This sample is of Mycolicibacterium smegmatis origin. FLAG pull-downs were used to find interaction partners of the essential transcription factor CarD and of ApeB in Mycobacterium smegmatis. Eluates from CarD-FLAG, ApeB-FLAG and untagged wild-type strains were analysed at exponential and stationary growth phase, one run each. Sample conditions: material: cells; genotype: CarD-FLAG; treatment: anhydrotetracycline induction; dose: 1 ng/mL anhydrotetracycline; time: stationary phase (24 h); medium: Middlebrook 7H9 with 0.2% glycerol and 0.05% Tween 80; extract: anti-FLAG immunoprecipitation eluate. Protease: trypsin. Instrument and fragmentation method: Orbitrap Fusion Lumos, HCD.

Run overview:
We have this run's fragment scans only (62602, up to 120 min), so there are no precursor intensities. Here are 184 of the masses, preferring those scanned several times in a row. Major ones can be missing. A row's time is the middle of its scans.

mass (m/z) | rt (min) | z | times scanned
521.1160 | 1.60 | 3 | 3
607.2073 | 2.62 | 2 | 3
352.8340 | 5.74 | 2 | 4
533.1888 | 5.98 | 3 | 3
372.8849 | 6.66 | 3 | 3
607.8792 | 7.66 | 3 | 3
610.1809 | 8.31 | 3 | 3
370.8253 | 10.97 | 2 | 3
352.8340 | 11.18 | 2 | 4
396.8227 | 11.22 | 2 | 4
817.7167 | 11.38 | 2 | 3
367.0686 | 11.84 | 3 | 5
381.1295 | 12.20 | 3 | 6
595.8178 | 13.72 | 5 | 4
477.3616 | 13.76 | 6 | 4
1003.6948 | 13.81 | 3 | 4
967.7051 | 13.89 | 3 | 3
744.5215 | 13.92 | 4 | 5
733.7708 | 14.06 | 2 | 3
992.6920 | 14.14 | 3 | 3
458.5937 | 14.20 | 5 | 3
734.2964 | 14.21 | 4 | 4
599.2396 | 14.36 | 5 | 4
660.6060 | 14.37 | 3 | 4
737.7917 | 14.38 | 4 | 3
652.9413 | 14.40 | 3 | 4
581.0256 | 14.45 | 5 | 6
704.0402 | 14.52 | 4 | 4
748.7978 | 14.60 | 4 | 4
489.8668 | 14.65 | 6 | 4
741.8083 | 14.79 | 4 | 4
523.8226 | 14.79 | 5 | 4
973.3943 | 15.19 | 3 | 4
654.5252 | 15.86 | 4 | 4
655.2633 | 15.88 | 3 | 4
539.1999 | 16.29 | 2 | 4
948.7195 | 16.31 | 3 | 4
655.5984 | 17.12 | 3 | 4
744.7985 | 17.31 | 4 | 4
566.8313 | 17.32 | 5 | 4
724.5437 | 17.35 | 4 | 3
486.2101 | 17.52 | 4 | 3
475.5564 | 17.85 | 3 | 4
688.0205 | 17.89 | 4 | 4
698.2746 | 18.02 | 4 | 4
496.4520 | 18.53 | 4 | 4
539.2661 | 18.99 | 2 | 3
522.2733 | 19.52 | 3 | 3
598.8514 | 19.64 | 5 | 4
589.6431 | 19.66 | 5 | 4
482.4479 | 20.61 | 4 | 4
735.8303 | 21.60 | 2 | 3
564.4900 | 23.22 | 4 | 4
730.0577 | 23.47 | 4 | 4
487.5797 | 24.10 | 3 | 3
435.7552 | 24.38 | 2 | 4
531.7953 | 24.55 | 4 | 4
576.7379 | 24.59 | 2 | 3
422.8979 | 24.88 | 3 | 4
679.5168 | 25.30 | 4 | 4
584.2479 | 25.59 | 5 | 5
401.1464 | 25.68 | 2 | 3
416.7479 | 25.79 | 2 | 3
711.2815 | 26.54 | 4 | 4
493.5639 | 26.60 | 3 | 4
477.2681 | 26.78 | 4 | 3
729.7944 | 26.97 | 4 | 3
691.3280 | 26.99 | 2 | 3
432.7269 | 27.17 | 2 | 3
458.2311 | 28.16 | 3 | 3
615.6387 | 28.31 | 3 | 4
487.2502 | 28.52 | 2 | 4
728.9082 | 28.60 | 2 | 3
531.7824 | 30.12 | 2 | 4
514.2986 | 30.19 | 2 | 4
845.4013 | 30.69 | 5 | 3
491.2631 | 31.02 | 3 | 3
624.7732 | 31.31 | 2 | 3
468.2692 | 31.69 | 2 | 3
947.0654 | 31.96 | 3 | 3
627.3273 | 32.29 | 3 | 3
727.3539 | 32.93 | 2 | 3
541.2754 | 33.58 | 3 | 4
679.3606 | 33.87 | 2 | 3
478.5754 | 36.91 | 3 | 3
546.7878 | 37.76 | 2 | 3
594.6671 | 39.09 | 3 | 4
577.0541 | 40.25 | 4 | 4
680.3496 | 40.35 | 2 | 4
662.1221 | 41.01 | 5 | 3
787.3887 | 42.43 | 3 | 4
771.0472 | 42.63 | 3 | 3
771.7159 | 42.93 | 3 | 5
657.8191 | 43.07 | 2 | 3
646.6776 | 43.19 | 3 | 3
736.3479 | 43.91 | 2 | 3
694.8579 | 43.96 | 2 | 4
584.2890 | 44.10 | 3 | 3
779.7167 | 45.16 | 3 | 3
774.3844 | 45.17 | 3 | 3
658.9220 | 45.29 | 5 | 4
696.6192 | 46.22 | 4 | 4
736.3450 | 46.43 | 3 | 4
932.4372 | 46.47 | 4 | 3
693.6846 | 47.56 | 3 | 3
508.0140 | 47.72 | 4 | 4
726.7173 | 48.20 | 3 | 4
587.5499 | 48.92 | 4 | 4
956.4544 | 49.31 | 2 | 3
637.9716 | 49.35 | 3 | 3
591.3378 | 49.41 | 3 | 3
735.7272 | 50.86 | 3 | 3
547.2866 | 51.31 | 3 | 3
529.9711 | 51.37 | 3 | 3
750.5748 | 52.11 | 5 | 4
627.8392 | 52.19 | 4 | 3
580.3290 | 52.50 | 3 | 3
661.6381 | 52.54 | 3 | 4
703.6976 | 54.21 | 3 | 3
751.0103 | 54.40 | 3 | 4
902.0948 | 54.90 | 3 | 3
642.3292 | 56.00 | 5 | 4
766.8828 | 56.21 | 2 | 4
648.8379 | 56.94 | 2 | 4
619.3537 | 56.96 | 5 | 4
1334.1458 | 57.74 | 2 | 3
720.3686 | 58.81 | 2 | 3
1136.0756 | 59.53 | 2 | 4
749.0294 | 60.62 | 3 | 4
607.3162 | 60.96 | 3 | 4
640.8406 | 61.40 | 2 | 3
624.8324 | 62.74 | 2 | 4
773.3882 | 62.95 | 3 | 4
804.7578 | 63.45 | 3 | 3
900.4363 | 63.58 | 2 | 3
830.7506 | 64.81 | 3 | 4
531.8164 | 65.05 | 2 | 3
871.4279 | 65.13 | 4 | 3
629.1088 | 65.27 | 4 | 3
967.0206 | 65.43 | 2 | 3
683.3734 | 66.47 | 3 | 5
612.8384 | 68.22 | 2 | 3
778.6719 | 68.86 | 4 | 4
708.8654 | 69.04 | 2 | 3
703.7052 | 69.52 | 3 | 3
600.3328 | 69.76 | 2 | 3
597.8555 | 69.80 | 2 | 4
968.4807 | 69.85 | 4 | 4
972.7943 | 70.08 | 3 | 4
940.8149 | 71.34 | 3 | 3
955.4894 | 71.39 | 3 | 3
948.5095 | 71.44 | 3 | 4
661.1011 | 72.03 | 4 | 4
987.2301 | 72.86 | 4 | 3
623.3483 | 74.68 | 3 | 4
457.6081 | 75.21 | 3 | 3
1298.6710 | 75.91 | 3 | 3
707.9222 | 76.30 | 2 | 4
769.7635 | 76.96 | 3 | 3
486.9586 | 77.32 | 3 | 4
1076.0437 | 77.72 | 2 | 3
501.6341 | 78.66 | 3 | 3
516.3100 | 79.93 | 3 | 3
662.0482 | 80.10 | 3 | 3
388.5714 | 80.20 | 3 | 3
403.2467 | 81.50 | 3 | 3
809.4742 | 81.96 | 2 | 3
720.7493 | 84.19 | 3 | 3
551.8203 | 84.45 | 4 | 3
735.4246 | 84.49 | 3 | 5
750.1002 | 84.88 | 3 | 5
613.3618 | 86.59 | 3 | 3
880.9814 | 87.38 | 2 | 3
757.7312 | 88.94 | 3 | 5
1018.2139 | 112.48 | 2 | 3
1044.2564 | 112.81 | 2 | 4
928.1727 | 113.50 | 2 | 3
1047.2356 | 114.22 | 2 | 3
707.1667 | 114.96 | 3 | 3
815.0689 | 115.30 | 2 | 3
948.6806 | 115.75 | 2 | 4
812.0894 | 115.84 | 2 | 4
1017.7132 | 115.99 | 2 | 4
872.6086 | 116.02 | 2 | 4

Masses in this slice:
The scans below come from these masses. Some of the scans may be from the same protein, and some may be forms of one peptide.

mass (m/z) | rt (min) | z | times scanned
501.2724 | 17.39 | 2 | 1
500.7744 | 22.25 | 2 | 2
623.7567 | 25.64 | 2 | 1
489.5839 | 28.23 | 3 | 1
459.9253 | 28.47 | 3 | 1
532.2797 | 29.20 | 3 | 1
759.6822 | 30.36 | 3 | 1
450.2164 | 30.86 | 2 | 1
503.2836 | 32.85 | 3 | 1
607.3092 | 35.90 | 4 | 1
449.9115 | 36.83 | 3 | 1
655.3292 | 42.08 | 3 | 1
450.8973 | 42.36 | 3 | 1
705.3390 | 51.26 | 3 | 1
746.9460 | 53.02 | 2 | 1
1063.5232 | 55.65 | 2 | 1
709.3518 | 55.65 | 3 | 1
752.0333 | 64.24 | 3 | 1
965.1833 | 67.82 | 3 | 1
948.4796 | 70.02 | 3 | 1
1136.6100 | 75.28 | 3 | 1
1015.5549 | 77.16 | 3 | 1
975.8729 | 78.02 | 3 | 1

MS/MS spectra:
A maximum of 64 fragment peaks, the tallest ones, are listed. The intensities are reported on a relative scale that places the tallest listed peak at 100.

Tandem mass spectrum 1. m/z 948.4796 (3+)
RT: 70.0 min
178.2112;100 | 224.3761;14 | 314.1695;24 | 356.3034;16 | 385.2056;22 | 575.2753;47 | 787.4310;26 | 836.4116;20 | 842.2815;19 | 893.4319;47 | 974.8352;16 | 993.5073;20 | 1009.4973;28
Best hit: [Acetyl]-SAIATGSPVPGTTESLESDLTVIPESSR (prob. 0.60)
Protein: Permease for cytosine/purines uracil thiamine allantoin (MSMEI_6480, I7GG13), if the peptide is right
Peak labels: 575.2753 is y_5; 1009.4973 is y_19++; 787.4310 is y_7; 314.1695 is b_3; 385.2056 is b_4

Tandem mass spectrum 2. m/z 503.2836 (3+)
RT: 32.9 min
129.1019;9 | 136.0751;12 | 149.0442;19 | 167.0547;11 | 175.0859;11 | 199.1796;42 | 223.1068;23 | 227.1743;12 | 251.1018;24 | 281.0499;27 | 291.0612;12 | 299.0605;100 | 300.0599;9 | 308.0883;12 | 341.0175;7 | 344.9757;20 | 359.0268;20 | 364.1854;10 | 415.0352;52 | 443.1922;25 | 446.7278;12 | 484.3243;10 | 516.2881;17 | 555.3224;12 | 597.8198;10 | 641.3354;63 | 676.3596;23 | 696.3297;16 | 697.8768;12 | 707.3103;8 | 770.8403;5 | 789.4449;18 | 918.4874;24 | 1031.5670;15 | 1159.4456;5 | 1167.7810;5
Best hit: ILSYIEIGKSEGAK (prob. 0.99)
Protein: Probable aldehyde dehydrogenase (MSMEG_1543, A0QSN7)
Peak labels: 641.3354 is y_12++; 199.1796 is a_2; 918.4874 is y_9; 676.3596 is y_7; 789.4449 is y_8; 516.2881 is y_10++; 1031.5670 is y_10; 136.0751 is Imm-Y; 697.8768 is y_13++; 227.1743 is b_2; 597.8198 is y_11++; 364.1854 is internal-LSY; 129.1019 is y_1-H2O

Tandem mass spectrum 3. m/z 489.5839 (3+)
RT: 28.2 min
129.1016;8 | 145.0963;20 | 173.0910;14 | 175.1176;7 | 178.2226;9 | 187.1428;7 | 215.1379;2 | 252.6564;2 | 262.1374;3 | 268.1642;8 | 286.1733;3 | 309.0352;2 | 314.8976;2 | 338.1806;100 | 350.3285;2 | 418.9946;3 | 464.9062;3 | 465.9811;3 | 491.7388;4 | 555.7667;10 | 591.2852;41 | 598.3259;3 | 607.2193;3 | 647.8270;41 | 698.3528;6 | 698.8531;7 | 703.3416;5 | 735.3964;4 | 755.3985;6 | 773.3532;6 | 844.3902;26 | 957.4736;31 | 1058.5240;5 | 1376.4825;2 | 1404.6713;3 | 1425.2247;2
Best hit: ATLAQERFPDYR (prob. 0.99)
Protein: Fimbrial assembly protein FimA (MSMEG_1680, A0QT18)
Peak labels: 338.1806 is y_2; 591.2852 is y_9++; 647.8270 is y_10++; 145.0963 is a_2; 173.0910 is b_2; 555.7667 is y_8++; 268.1642 is b_3-H2O; 187.1428 is internal-TL-CO; 175.1176 is y_1; 698.8531 is y_11++ M+1; 698.3528 is y_11++; 491.7388 is y_7++; 286.1733 is b_3; 215.1379 is internal-TL

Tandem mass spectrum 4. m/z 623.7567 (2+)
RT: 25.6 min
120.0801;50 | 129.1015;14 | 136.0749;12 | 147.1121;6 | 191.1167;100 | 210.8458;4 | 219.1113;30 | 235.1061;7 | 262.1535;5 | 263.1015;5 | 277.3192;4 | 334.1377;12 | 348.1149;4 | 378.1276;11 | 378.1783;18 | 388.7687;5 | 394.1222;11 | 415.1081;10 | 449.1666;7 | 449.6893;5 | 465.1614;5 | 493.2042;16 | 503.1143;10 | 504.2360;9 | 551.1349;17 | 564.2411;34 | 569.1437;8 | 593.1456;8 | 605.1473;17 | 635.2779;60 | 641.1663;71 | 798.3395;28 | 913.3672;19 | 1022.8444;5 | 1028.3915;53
Best hit: AFDDYAADC[Carbamidomethyl]AK (prob. 0.99)
Protein: Tripeptidyl-peptidase B Serine peptidase MEROPS family S33 (MSMEI_4195, I7G4U3)
Peak labels: 191.1167 is a_2; 635.2779 is y_6; 1028.3915 is y_9; 120.0801 is Imm-F; 564.2411 is y_5; 219.1113 is b_2; 798.3395 is y_7; 913.3672 is y_8; 378.1783 is y_3; 493.2042 is y_4; 129.1015 is y_1-H2O; 136.0749 is Imm-Y; 334.1377 is b_3; 394.1222 is internal-DDY; 378.1276 is internal-FDD; 449.1666 is b_4; 235.1061 is internal-YA; 147.1121 is y_1; 263.1015 is internal-FD; 465.1614 is internal-DDYA

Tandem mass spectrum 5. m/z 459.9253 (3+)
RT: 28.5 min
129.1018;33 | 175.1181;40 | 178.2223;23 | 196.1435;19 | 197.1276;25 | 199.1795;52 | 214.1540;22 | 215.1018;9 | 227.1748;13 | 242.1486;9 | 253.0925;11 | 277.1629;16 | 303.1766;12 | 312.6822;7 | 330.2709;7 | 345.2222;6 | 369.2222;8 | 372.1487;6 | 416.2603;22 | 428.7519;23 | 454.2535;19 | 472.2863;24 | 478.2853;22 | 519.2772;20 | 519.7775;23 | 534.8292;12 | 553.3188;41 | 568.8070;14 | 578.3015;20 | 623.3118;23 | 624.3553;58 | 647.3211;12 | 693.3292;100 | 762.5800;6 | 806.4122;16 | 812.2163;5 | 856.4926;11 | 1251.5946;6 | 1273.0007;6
Best hit: QIVDANIAHLQR (prob. 0.99)
Protein: Isoniazid inducible gene protein IniA (iniA, I7FE16)
Peak labels: 624.3553 is y_5; 553.3188 is y_4; 175.1181 is y_1; 519.7775 is y_9++ M+1; 623.3118 is b_6-H2O; 416.2603 is y_3; 214.1540 is a_2; 519.2772 is y_9++; 277.1629 is y_4++; 568.8070 is y_10++; 303.1766 is y_2; 242.1486 is b_2; 369.2222 is y_6++; 312.6822 is y_5++

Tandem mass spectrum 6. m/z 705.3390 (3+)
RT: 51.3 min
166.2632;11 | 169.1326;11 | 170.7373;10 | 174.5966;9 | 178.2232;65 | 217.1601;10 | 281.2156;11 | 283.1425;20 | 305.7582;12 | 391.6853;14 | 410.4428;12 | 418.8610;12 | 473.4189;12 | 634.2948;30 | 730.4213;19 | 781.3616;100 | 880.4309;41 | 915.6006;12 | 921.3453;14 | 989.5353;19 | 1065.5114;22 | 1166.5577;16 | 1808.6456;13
Best hit: YFENPTPVTGQVFC[Carbamidomethyl]EVAR (prob. 0.90)
Protein: Probable aldehyde dehydrogenase (MSMEG_1543, A0QSN7)
Peak labels: 781.3616 is y_6; 880.4309 is y_7; 634.2948 is y_5; 1065.5114 is y_9; 283.1425 is a_2; 1166.5577 is y_10

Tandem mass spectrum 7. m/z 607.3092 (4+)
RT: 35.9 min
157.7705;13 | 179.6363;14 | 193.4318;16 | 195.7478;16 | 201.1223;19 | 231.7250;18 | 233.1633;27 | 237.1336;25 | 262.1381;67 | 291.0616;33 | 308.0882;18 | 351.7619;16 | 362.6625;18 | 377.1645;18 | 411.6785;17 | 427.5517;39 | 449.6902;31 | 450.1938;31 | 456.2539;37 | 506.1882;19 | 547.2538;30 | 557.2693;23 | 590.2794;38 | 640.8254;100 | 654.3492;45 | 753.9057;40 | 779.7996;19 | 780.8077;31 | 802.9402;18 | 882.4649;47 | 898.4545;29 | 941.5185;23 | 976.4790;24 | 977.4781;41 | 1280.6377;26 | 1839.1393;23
Best hit: LRADPTVEYTPEGVAHLEAETK (prob. 0.60)
Protein: Tripeptidyl-peptidase B Serine peptidase MEROPS family S33 (MSMEI_4195, I7G4U3), if the peptide is right
Peak labels: 640.8254 is y_12++; 882.4649 is b_8; 654.3492 is b_6; 977.4781 is y_18-NH3++; 427.5517 is y_12+++; 590.2794 is internal-PTVEY; 456.2539 is b_4; 898.4545 is y_8; 1280.6377 is y_12

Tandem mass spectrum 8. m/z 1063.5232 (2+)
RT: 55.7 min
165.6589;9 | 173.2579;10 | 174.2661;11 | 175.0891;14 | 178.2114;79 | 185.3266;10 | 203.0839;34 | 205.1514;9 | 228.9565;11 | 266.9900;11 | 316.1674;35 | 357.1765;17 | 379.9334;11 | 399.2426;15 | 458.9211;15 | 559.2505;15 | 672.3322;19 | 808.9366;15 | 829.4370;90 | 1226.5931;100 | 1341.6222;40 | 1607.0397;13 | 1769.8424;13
Best hit: AMILDGAIDPNADPVEESIR (prob. 0.90)
Protein: Tripeptidyl-peptidase B Serine peptidase MEROPS family S33 (MSMEI_4195, I7G4U3)
Peak labels: 1226.5931 is y_11; 829.4370 is y_7; 1341.6222 is y_12; 316.1674 is b_3; 203.0839 is b_2; 672.3322 is b_7; 357.1765 is internal-LDGA; 175.0891 is a_2

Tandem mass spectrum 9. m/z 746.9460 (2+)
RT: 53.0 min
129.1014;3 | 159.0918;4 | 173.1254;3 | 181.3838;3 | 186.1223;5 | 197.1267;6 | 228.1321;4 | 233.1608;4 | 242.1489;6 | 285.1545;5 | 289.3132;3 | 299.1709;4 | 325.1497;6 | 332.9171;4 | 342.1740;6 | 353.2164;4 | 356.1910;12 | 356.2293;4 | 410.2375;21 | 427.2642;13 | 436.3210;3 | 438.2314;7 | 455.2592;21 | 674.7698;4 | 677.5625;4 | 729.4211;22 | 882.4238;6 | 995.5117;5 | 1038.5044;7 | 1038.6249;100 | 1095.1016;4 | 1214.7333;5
Best hit: AGLNVPVIPASSVLR (prob. 0.90)
Protein: Isoniazid inducible gene protein IniA (iniA, I7FE16)
Peak labels: 1038.6249 is y_10; 729.4211 is y_7; 410.2375 is internal-NVPV; 455.2592 is b_5; 427.2642 is a_5; 356.1910 is b_4; 438.2314 is b_5-NH3; 197.1267 is internal-VP; 242.1489 is b_3; 285.1545 is internal-GLN; 228.1321 is internal-LN

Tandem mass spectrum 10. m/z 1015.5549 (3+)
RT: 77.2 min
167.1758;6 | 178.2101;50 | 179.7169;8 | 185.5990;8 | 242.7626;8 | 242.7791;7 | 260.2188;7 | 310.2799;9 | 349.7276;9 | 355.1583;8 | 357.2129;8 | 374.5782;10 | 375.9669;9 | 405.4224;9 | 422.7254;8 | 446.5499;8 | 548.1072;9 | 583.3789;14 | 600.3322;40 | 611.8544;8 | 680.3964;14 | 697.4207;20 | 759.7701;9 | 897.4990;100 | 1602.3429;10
Best hit: IGSLVINPGGPGESGVESALSLLPSLPQEVK (prob. 0.60)
Protein: Tripeptidyl-peptidase B Serine peptidase MEROPS family S33 (MSMEI_4195, I7G4U3), if the peptide is right
Peak labels: 897.4990 is y_8; 600.3322 is y_5; 697.4207 is b_7; 583.3789 is b_6; 680.3964 is b_7-NH3; 357.2129 is y_6++; 355.1583 is internal-PQE

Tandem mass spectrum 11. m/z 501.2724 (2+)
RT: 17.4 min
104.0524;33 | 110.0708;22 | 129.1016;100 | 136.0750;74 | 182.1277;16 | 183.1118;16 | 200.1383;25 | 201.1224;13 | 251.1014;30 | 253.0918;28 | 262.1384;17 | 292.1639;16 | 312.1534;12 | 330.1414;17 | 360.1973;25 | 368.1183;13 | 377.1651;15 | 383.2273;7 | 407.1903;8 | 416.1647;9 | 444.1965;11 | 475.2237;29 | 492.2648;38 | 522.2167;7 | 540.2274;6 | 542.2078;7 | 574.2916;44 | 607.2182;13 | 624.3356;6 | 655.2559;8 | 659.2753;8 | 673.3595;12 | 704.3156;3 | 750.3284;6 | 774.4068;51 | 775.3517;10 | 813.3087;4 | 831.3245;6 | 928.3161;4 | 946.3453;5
Best hit: QVTVVDAGGR (prob. 0.99)
Protein: Fimbrial assembly protein FimA (MSMEG_1680, A0QT18)
Peak labels: 774.4068 is y_8; 574.2916 is y_6; 492.2648 is parent-H2O++; 475.2237 is y_5; 200.1383 is a_2; 360.1973 is y_4; 673.3595 is y_7; 312.1534 is b_3-NH3; 624.3356 is b_6-H2O

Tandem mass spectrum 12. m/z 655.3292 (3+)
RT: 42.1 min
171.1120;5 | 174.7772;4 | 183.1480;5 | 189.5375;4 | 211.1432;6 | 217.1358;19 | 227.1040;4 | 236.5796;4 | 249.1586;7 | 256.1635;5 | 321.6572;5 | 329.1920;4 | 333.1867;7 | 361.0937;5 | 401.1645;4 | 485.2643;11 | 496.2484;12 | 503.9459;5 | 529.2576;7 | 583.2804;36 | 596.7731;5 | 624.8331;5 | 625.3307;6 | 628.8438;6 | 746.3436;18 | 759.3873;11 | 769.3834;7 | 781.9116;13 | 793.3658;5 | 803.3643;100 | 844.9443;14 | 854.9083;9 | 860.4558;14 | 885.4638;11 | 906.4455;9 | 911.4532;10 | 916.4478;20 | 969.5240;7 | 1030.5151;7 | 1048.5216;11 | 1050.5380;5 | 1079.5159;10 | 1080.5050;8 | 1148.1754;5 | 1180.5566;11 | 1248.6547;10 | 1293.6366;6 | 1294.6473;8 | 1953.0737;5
Best hit: AALGDDKLTYLGYSYGTR (prob. 0.99)
Protein: Tripeptidyl-peptidase B Serine peptidase MEROPS family S33 (MSMEI_4195, I7G4U3)
Peak labels: 803.3643 is y_7; 583.2804 is y_5; 916.4478 is y_8; 746.3436 is y_6; 496.2484 is y_4; 885.4638 is b_9; 1180.5566 is y_10; 1048.5216 is b_10; 911.4532 is y_16++; 1079.5159 is y_9; 854.9083 is y_15++; 1294.6473 is y_11 M+1; 333.1867 is y_3; 1030.5151 is b_10-H2O; 1293.6366 is y_11; 171.1120 is internal-LG; 256.1635 is b_3; 401.1645 is internal-LGDD

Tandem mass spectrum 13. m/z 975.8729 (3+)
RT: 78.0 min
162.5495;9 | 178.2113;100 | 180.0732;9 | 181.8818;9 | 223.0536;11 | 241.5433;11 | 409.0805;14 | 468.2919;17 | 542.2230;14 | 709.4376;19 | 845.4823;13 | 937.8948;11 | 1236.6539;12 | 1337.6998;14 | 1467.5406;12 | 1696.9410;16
Best hit: IALRPDAELEGATPDGVLDGILAAVPVPR (prob. 0.60)
Protein: ATPase family protein associated with various cellular activities (AAA) (MSMEG_6219, A0R5K0), if the peptide is right
Peak labels: 709.4376 is y_7; 468.2919 is y_4; 1337.6998 is b_13; 845.4823 is y_17++; 1236.6539 is b_12

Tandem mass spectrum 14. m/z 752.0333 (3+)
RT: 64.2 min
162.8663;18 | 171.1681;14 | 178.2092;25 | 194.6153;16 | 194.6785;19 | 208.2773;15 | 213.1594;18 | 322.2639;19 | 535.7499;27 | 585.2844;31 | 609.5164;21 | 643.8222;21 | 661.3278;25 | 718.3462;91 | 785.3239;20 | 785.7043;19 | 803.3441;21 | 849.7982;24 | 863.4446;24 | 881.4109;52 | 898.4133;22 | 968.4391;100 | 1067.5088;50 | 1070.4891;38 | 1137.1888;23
Best hit: VGDDESTVLATVVSYGEQASAR (prob. 0.90)
Protein: Isoniazid inducible gene protein IniA (iniA, I7FE16)
Peak labels: 968.4391 is y_9; 718.3462 is y_7; 881.4109 is y_8; 1067.5088 is y_10; 1070.4891 is b_11-H2O; 661.3278 is y_6; 898.4133 is b_9-H2O; 803.3441 is b_8; 785.3239 is b_8-H2O; 213.1594 is internal-VL

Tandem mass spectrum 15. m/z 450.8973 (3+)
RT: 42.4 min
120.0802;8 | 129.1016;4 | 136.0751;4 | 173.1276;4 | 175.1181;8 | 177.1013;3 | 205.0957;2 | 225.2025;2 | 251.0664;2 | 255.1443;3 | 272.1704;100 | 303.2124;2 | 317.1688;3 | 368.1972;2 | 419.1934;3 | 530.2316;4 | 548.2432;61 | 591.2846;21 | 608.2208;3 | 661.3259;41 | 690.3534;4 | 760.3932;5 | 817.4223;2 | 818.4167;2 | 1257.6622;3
Best hit: ERFDIVGFDPR (prob. 0.99)
Protein: Tripeptidyl-peptidase B Serine peptidase MEROPS family S33 (MSMEI_4195, I7G4U3)
Peak labels: 272.1704 is y_2; 548.2432 is b_4; 661.3259 is b_5; 591.2846 is y_5; 175.1181 is y_1; 120.0802 is Imm-F; 760.3932 is b_6; 690.3534 is y_6; 530.2316 is b_4-H2O; 177.1013 is internal-GF-CO; 419.1934 is internal-VGFD; 255.1443 is y_2-NH3; 817.4223 is b_7; 205.0957 is internal-GF

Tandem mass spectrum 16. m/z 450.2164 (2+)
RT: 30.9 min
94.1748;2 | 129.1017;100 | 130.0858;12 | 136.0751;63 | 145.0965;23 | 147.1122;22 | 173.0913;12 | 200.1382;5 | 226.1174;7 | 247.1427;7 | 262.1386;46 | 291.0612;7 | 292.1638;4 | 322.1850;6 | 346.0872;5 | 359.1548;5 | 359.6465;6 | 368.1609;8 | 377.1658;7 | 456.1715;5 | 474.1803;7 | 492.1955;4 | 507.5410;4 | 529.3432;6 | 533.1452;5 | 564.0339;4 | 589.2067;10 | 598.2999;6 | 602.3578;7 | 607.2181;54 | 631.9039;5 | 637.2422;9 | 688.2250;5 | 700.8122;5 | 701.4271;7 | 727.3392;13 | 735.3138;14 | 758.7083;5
Best hit: TAEFEFR (prob. 0.40)
Protein: ATPase family protein associated with various cellular activities (AAA) (MSMEG_6219, A0R5K0), if the peptide is right
Peak labels: 145.0965 is a_2; 727.3392 is y_5; 173.0913 is b_2; 322.1850 is y_2; 598.2999 is y_4

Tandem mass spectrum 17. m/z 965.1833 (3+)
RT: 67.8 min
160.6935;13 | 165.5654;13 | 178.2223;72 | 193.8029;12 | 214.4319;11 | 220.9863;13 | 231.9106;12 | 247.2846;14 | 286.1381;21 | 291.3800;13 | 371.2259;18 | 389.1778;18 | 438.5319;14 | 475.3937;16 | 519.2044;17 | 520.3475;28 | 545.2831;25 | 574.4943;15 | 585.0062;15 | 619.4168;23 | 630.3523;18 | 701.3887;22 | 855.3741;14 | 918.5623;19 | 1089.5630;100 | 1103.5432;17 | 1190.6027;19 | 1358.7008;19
Best hit: VEGLPPILVVSTTNDPATPYQAGVDLAR (prob. 0.90)
Protein: Tripeptidyl-peptidase B Serine peptidase MEROPS family S33 (MSMEI_4195, I7G4U3)
Peak labels: 1089.5630 is y_10; 520.3475 is internal-PPILV; 545.2831 is y_10++; 619.4168 is internal-PPILVV; 701.3887 is y_7; 286.1381 is b_3; 1190.6027 is y_11; 918.5623 is b_9; 1358.7008 is y_13; 630.3523 is y_6; 389.1778 is internal-PYQ

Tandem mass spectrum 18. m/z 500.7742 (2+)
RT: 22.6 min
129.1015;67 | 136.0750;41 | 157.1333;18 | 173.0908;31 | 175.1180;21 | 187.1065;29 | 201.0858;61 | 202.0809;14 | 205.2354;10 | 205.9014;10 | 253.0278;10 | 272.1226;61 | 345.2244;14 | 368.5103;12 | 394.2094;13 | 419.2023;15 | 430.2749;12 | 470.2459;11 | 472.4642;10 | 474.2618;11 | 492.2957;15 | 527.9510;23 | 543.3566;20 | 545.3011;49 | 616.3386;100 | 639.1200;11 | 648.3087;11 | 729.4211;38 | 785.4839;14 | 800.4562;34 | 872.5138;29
Best hit: AEALAAEVAR (prob. 0.99)
Protein: Isoniazid inducible gene protein IniA (iniA, I7FE16)
Peak labels: 616.3386 is y_6; 201.0858 is b_2; 272.1226 is b_3; 545.3011 is y_5; 729.4211 is y_7; 800.4562 is y_8; 173.0908 is a_2; 175.1180 is y_1; 345.2244 is y_3; 474.2618 is y_4

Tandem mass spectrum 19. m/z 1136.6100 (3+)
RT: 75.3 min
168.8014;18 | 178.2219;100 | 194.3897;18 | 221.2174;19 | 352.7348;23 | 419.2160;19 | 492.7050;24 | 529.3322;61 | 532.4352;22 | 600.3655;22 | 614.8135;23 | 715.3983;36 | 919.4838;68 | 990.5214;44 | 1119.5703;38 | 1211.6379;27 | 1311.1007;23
Best hit: AGVGVVATQNVTNPALGPLTLDSLEAGFDAPTALK (prob. 0.60)
Protein: Fimbrial assembly protein FimA (MSMEG_1680, A0QT18), if the peptide is right
Peak labels: 919.4838 is y_9; 529.3322 is y_5; 990.5214 is y_10; 1119.5703 is y_11; 715.3983 is y_7; 1211.6379 is b_13; 600.3655 is y_6

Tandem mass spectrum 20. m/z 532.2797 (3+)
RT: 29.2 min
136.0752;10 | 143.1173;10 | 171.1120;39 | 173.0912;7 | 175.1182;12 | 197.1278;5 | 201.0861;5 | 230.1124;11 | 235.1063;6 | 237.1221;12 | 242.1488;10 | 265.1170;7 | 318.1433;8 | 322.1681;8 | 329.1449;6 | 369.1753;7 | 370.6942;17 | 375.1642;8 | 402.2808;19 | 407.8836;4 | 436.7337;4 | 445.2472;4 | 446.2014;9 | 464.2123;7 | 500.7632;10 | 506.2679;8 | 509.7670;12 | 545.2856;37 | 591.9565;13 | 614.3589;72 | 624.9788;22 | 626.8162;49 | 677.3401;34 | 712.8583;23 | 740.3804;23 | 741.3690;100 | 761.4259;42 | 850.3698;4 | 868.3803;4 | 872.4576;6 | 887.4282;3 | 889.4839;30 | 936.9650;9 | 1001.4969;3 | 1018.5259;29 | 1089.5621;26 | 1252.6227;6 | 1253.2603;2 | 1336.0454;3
Best hit: IGATYAEQFPDKVR (prob. 0.99)
Protein: Tripeptidyl-peptidase B Serine peptidase MEROPS family S33 (MSMEI_4195, I7G4U3)
Peak labels: 741.3690 is y_13++; 614.3589 is y_5; 626.8162 is y_10++; 761.4259 is y_6; 171.1120 is b_2; 545.2856 is y_9++; 677.3401 is y_11++; 889.4839 is y_7; 1018.5259 is y_8; 1089.5621 is y_9; 712.8583 is y_12++; 402.2808 is y_3; 175.1182 is y_1; 237.1221 is internal-TY-CO; 509.7670 is y_8++; 230.1124 is internal-GAT; 136.0752 is Imm-Y; 143.1173 is a_2; 500.7632 is y_8-H2O++; 242.1488 is b_3; 173.0912 is internal-AT; 265.1170 is internal-TY; 872.4576 is y_7-NH3; 329.1449 is internal-AEQ; 1252.6227 is y_10; 235.1063 is internal-YA; 201.0861 is internal-AE; 436.7337 is y_7-NH3++; 445.2472 is y_7++; 1001.4969 is y_8-NH3

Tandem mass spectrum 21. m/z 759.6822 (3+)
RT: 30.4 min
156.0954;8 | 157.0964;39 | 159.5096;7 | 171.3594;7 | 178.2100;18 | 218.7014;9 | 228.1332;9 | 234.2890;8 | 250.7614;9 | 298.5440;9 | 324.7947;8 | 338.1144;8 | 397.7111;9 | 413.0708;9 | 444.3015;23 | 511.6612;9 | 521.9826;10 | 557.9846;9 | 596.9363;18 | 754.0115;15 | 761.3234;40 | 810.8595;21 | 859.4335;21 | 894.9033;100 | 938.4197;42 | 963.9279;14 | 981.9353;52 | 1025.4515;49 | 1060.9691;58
Best hit: GVASSSPAVWC[Carbamidomethyl]NSDADNDRLR (prob. 0.90)
Protein: Tripeptidyl-peptidase B Serine peptidase MEROPS family S33 (MSMEI_4195, I7G4U3)
Peak labels: 894.9033 is y_15++; 1060.9691 is y_19++; 981.9353 is y_17++; 1025.4515 is y_18++; 938.4197 is y_16++; 761.3234 is y_12++; 157.0964 is b_2; 444.3015 is y_3; 810.8595 is y_13++; 859.4335 is y_7; 228.1332 is b_3

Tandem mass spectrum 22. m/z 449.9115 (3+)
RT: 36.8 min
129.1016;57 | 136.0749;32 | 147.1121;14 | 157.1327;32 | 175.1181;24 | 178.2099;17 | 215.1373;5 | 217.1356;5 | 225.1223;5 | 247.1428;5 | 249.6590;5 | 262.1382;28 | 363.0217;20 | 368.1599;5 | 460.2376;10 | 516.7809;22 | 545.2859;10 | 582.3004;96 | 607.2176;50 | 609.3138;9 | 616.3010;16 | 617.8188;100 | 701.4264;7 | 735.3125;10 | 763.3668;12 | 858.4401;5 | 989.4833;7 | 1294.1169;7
Best hit: LAMIRFPATGDR (prob. 0.99)
Protein: Tripeptidyl-peptidase B Serine peptidase MEROPS family S33 (MSMEI_4195, I7G4U3)
Peak labels: 617.8188 is y_11++; 582.3004 is y_10++; 157.1327 is a_2; 175.1181 is y_1; 516.7809 is y_9++; 616.3010 is y_6; 763.3668 is y_7; 460.2376 is y_8++

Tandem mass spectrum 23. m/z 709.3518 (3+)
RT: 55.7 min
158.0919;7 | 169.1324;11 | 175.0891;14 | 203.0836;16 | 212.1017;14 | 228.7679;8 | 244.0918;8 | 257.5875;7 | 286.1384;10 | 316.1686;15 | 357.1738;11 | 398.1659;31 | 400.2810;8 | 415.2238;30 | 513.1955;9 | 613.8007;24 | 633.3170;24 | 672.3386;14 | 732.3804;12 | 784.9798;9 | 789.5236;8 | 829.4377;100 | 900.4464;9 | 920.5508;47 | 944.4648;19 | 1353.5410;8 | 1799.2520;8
Same neutral mass as scan 8, at another charge and at about the same time. The peaks in common include that scan's b_2, b_3, b_7 and y_7.
Best hit: AMILDGAIDPNADPVEESIR (prob. 0.90)
Protein: Tripeptidyl-peptidase B Serine peptidase MEROPS family S33 (MSMEI_4195, I7G4U3)
Peak labels: 829.4377 is y_7; 398.1659 is internal-DPNA; 415.2238 is y_7++; 613.8007 is y_11++; 633.3170 is y_5; 944.4648 is y_8; 203.0836 is b_2; 316.1686 is b_3; 212.1017 is internal-PN; 672.3386 is b_7; 175.0891 is a_2; 732.3804 is y_6; 357.1738 is internal-LDGA; 286.1384 is internal-LDG; 900.4464 is b_9; 244.0918 is internal-DGA; 158.0919 is y_1-NH3

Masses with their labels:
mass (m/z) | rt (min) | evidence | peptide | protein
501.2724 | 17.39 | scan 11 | QVTVVDAGGR | Fimbrial assembly protein FimA (A0QT18)
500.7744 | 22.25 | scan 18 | AEALAAEVAR | iniA
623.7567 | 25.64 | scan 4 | AFDDYAADC[Carbamidomethyl]AK | Tripeptidyl-peptidase B Serine peptidase MEROPS family S33 (I7G4U3)
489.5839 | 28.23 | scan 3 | ATLAQERFPDYR | Fimbrial assembly protein FimA (A0QT18)
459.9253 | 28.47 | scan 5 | QIVDANIAHLQR | iniA
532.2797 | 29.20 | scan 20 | IGATYAEQFPDKVR | Tripeptidyl-peptidase B Serine peptidase MEROPS family S33 (I7G4U3)
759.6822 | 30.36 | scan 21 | GVASSSPAVWC[Carbamidomethyl]NSDADNDRLR | Tripeptidyl-peptidase B Serine peptidase MEROPS family S33 (I7G4U3)
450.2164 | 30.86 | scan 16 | TAEFEFR (only a guess) | ATPase family protein associated with various cellular activities (AAA) (A0R5K0), if the peptide is right
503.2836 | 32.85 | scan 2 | ILSYIEIGKSEGAK | Probable aldehyde dehydrogenase (A0QSN7)
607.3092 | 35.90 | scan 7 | LRADPTVEYTPEGVAHLEAETK (uncertain) | Tripeptidyl-peptidase B Serine peptidase MEROPS family S33 (I7G4U3), if the peptide is right
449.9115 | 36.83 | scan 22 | LAMIRFPATGDR | Tripeptidyl-peptidase B Serine peptidase MEROPS family S33 (I7G4U3)
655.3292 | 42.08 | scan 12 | AALGDDKLTYLGYSYGTR | Tripeptidyl-peptidase B Serine peptidase MEROPS family S33 (I7G4U3)
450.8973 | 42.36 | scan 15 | ERFDIVGFDPR | Tripeptidyl-peptidase B Serine peptidase MEROPS family S33 (I7G4U3)
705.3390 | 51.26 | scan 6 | YFENPTPVTGQVFC[Carbamidomethyl]EVAR | Probable aldehyde dehydrogenase (A0QSN7)
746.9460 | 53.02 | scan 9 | AGLNVPVIPASSVLR | iniA
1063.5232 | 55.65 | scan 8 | AMILDGAIDPNADPVEESIR | Tripeptidyl-peptidase B Serine peptidase MEROPS family S33 (I7G4U3)
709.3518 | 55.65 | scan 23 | AMILDGAIDPNADPVEESIR | Tripeptidyl-peptidase B Serine peptidase MEROPS family S33 (I7G4U3)
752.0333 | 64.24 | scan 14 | VGDDESTVLATVVSYGEQASAR | iniA
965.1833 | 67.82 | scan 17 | VEGLPPILVVSTTNDPATPYQAGVDLAR | Tripeptidyl-peptidase B Serine peptidase MEROPS family S33 (I7G4U3)
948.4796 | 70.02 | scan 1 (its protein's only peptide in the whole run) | [Acetyl]-SAIATGSPVPGTTESLESDLTVIPESSR (uncertain) | Permease for cytosine/purines uracil thiamine allantoin (I7GG13), if the peptide is right (rests on one peptide)
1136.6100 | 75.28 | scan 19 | AGVGVVATQNVTNPALGPLTLDSLEAGFDAPTALK (uncertain) | Fimbrial assembly protein FimA (A0QT18), if the peptide is right
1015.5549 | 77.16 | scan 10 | IGSLVINPGGPGESGVESALSLLPSLPQEVK (uncertain) | Tripeptidyl-peptidase B Serine peptidase MEROPS family S33 (I7G4U3), if the peptide is right
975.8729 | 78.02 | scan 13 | IALRPDAELEGATPDGVLDGILAAVPVPR (uncertain) | ATPase family protein associated with various cellular activities (AAA) (A0R5K0), if the peptide is right

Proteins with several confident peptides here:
- Scans 2 and 6: 2 peptides of Probable aldehyde dehydrogenase (MSMEG_1543, A0QSN7). These scans cover residues 43-60 and 360-373 of its 514 residues.
- Scans 3 and 11: 2 peptides of Fimbrial assembly protein FimA (MSMEG_1680, A0QT18). These scans cover residues 70-91 of its 224 residues. Scan 19 may belong here too.
- Scans 4, 8, 12, 15, 17, 20, 21, 22 and 23: 8 peptides of Tripeptidyl-peptidase B Serine peptidase MEROPS family S33 (MSMEI_4195, I7G4U3). These scans cover residues 86-97, 129-160, 212-263, 271-281 and 439-466 of its 510 residues. Scans 7 and 10 may belong here too.
- Scans 5, 9, 14 and 18: 4 peptides of Isoniazid inducible gene protein IniA (iniA, I7FE16). These scans cover residues 91-112, 236-262 and 423-432 of its 629 residues.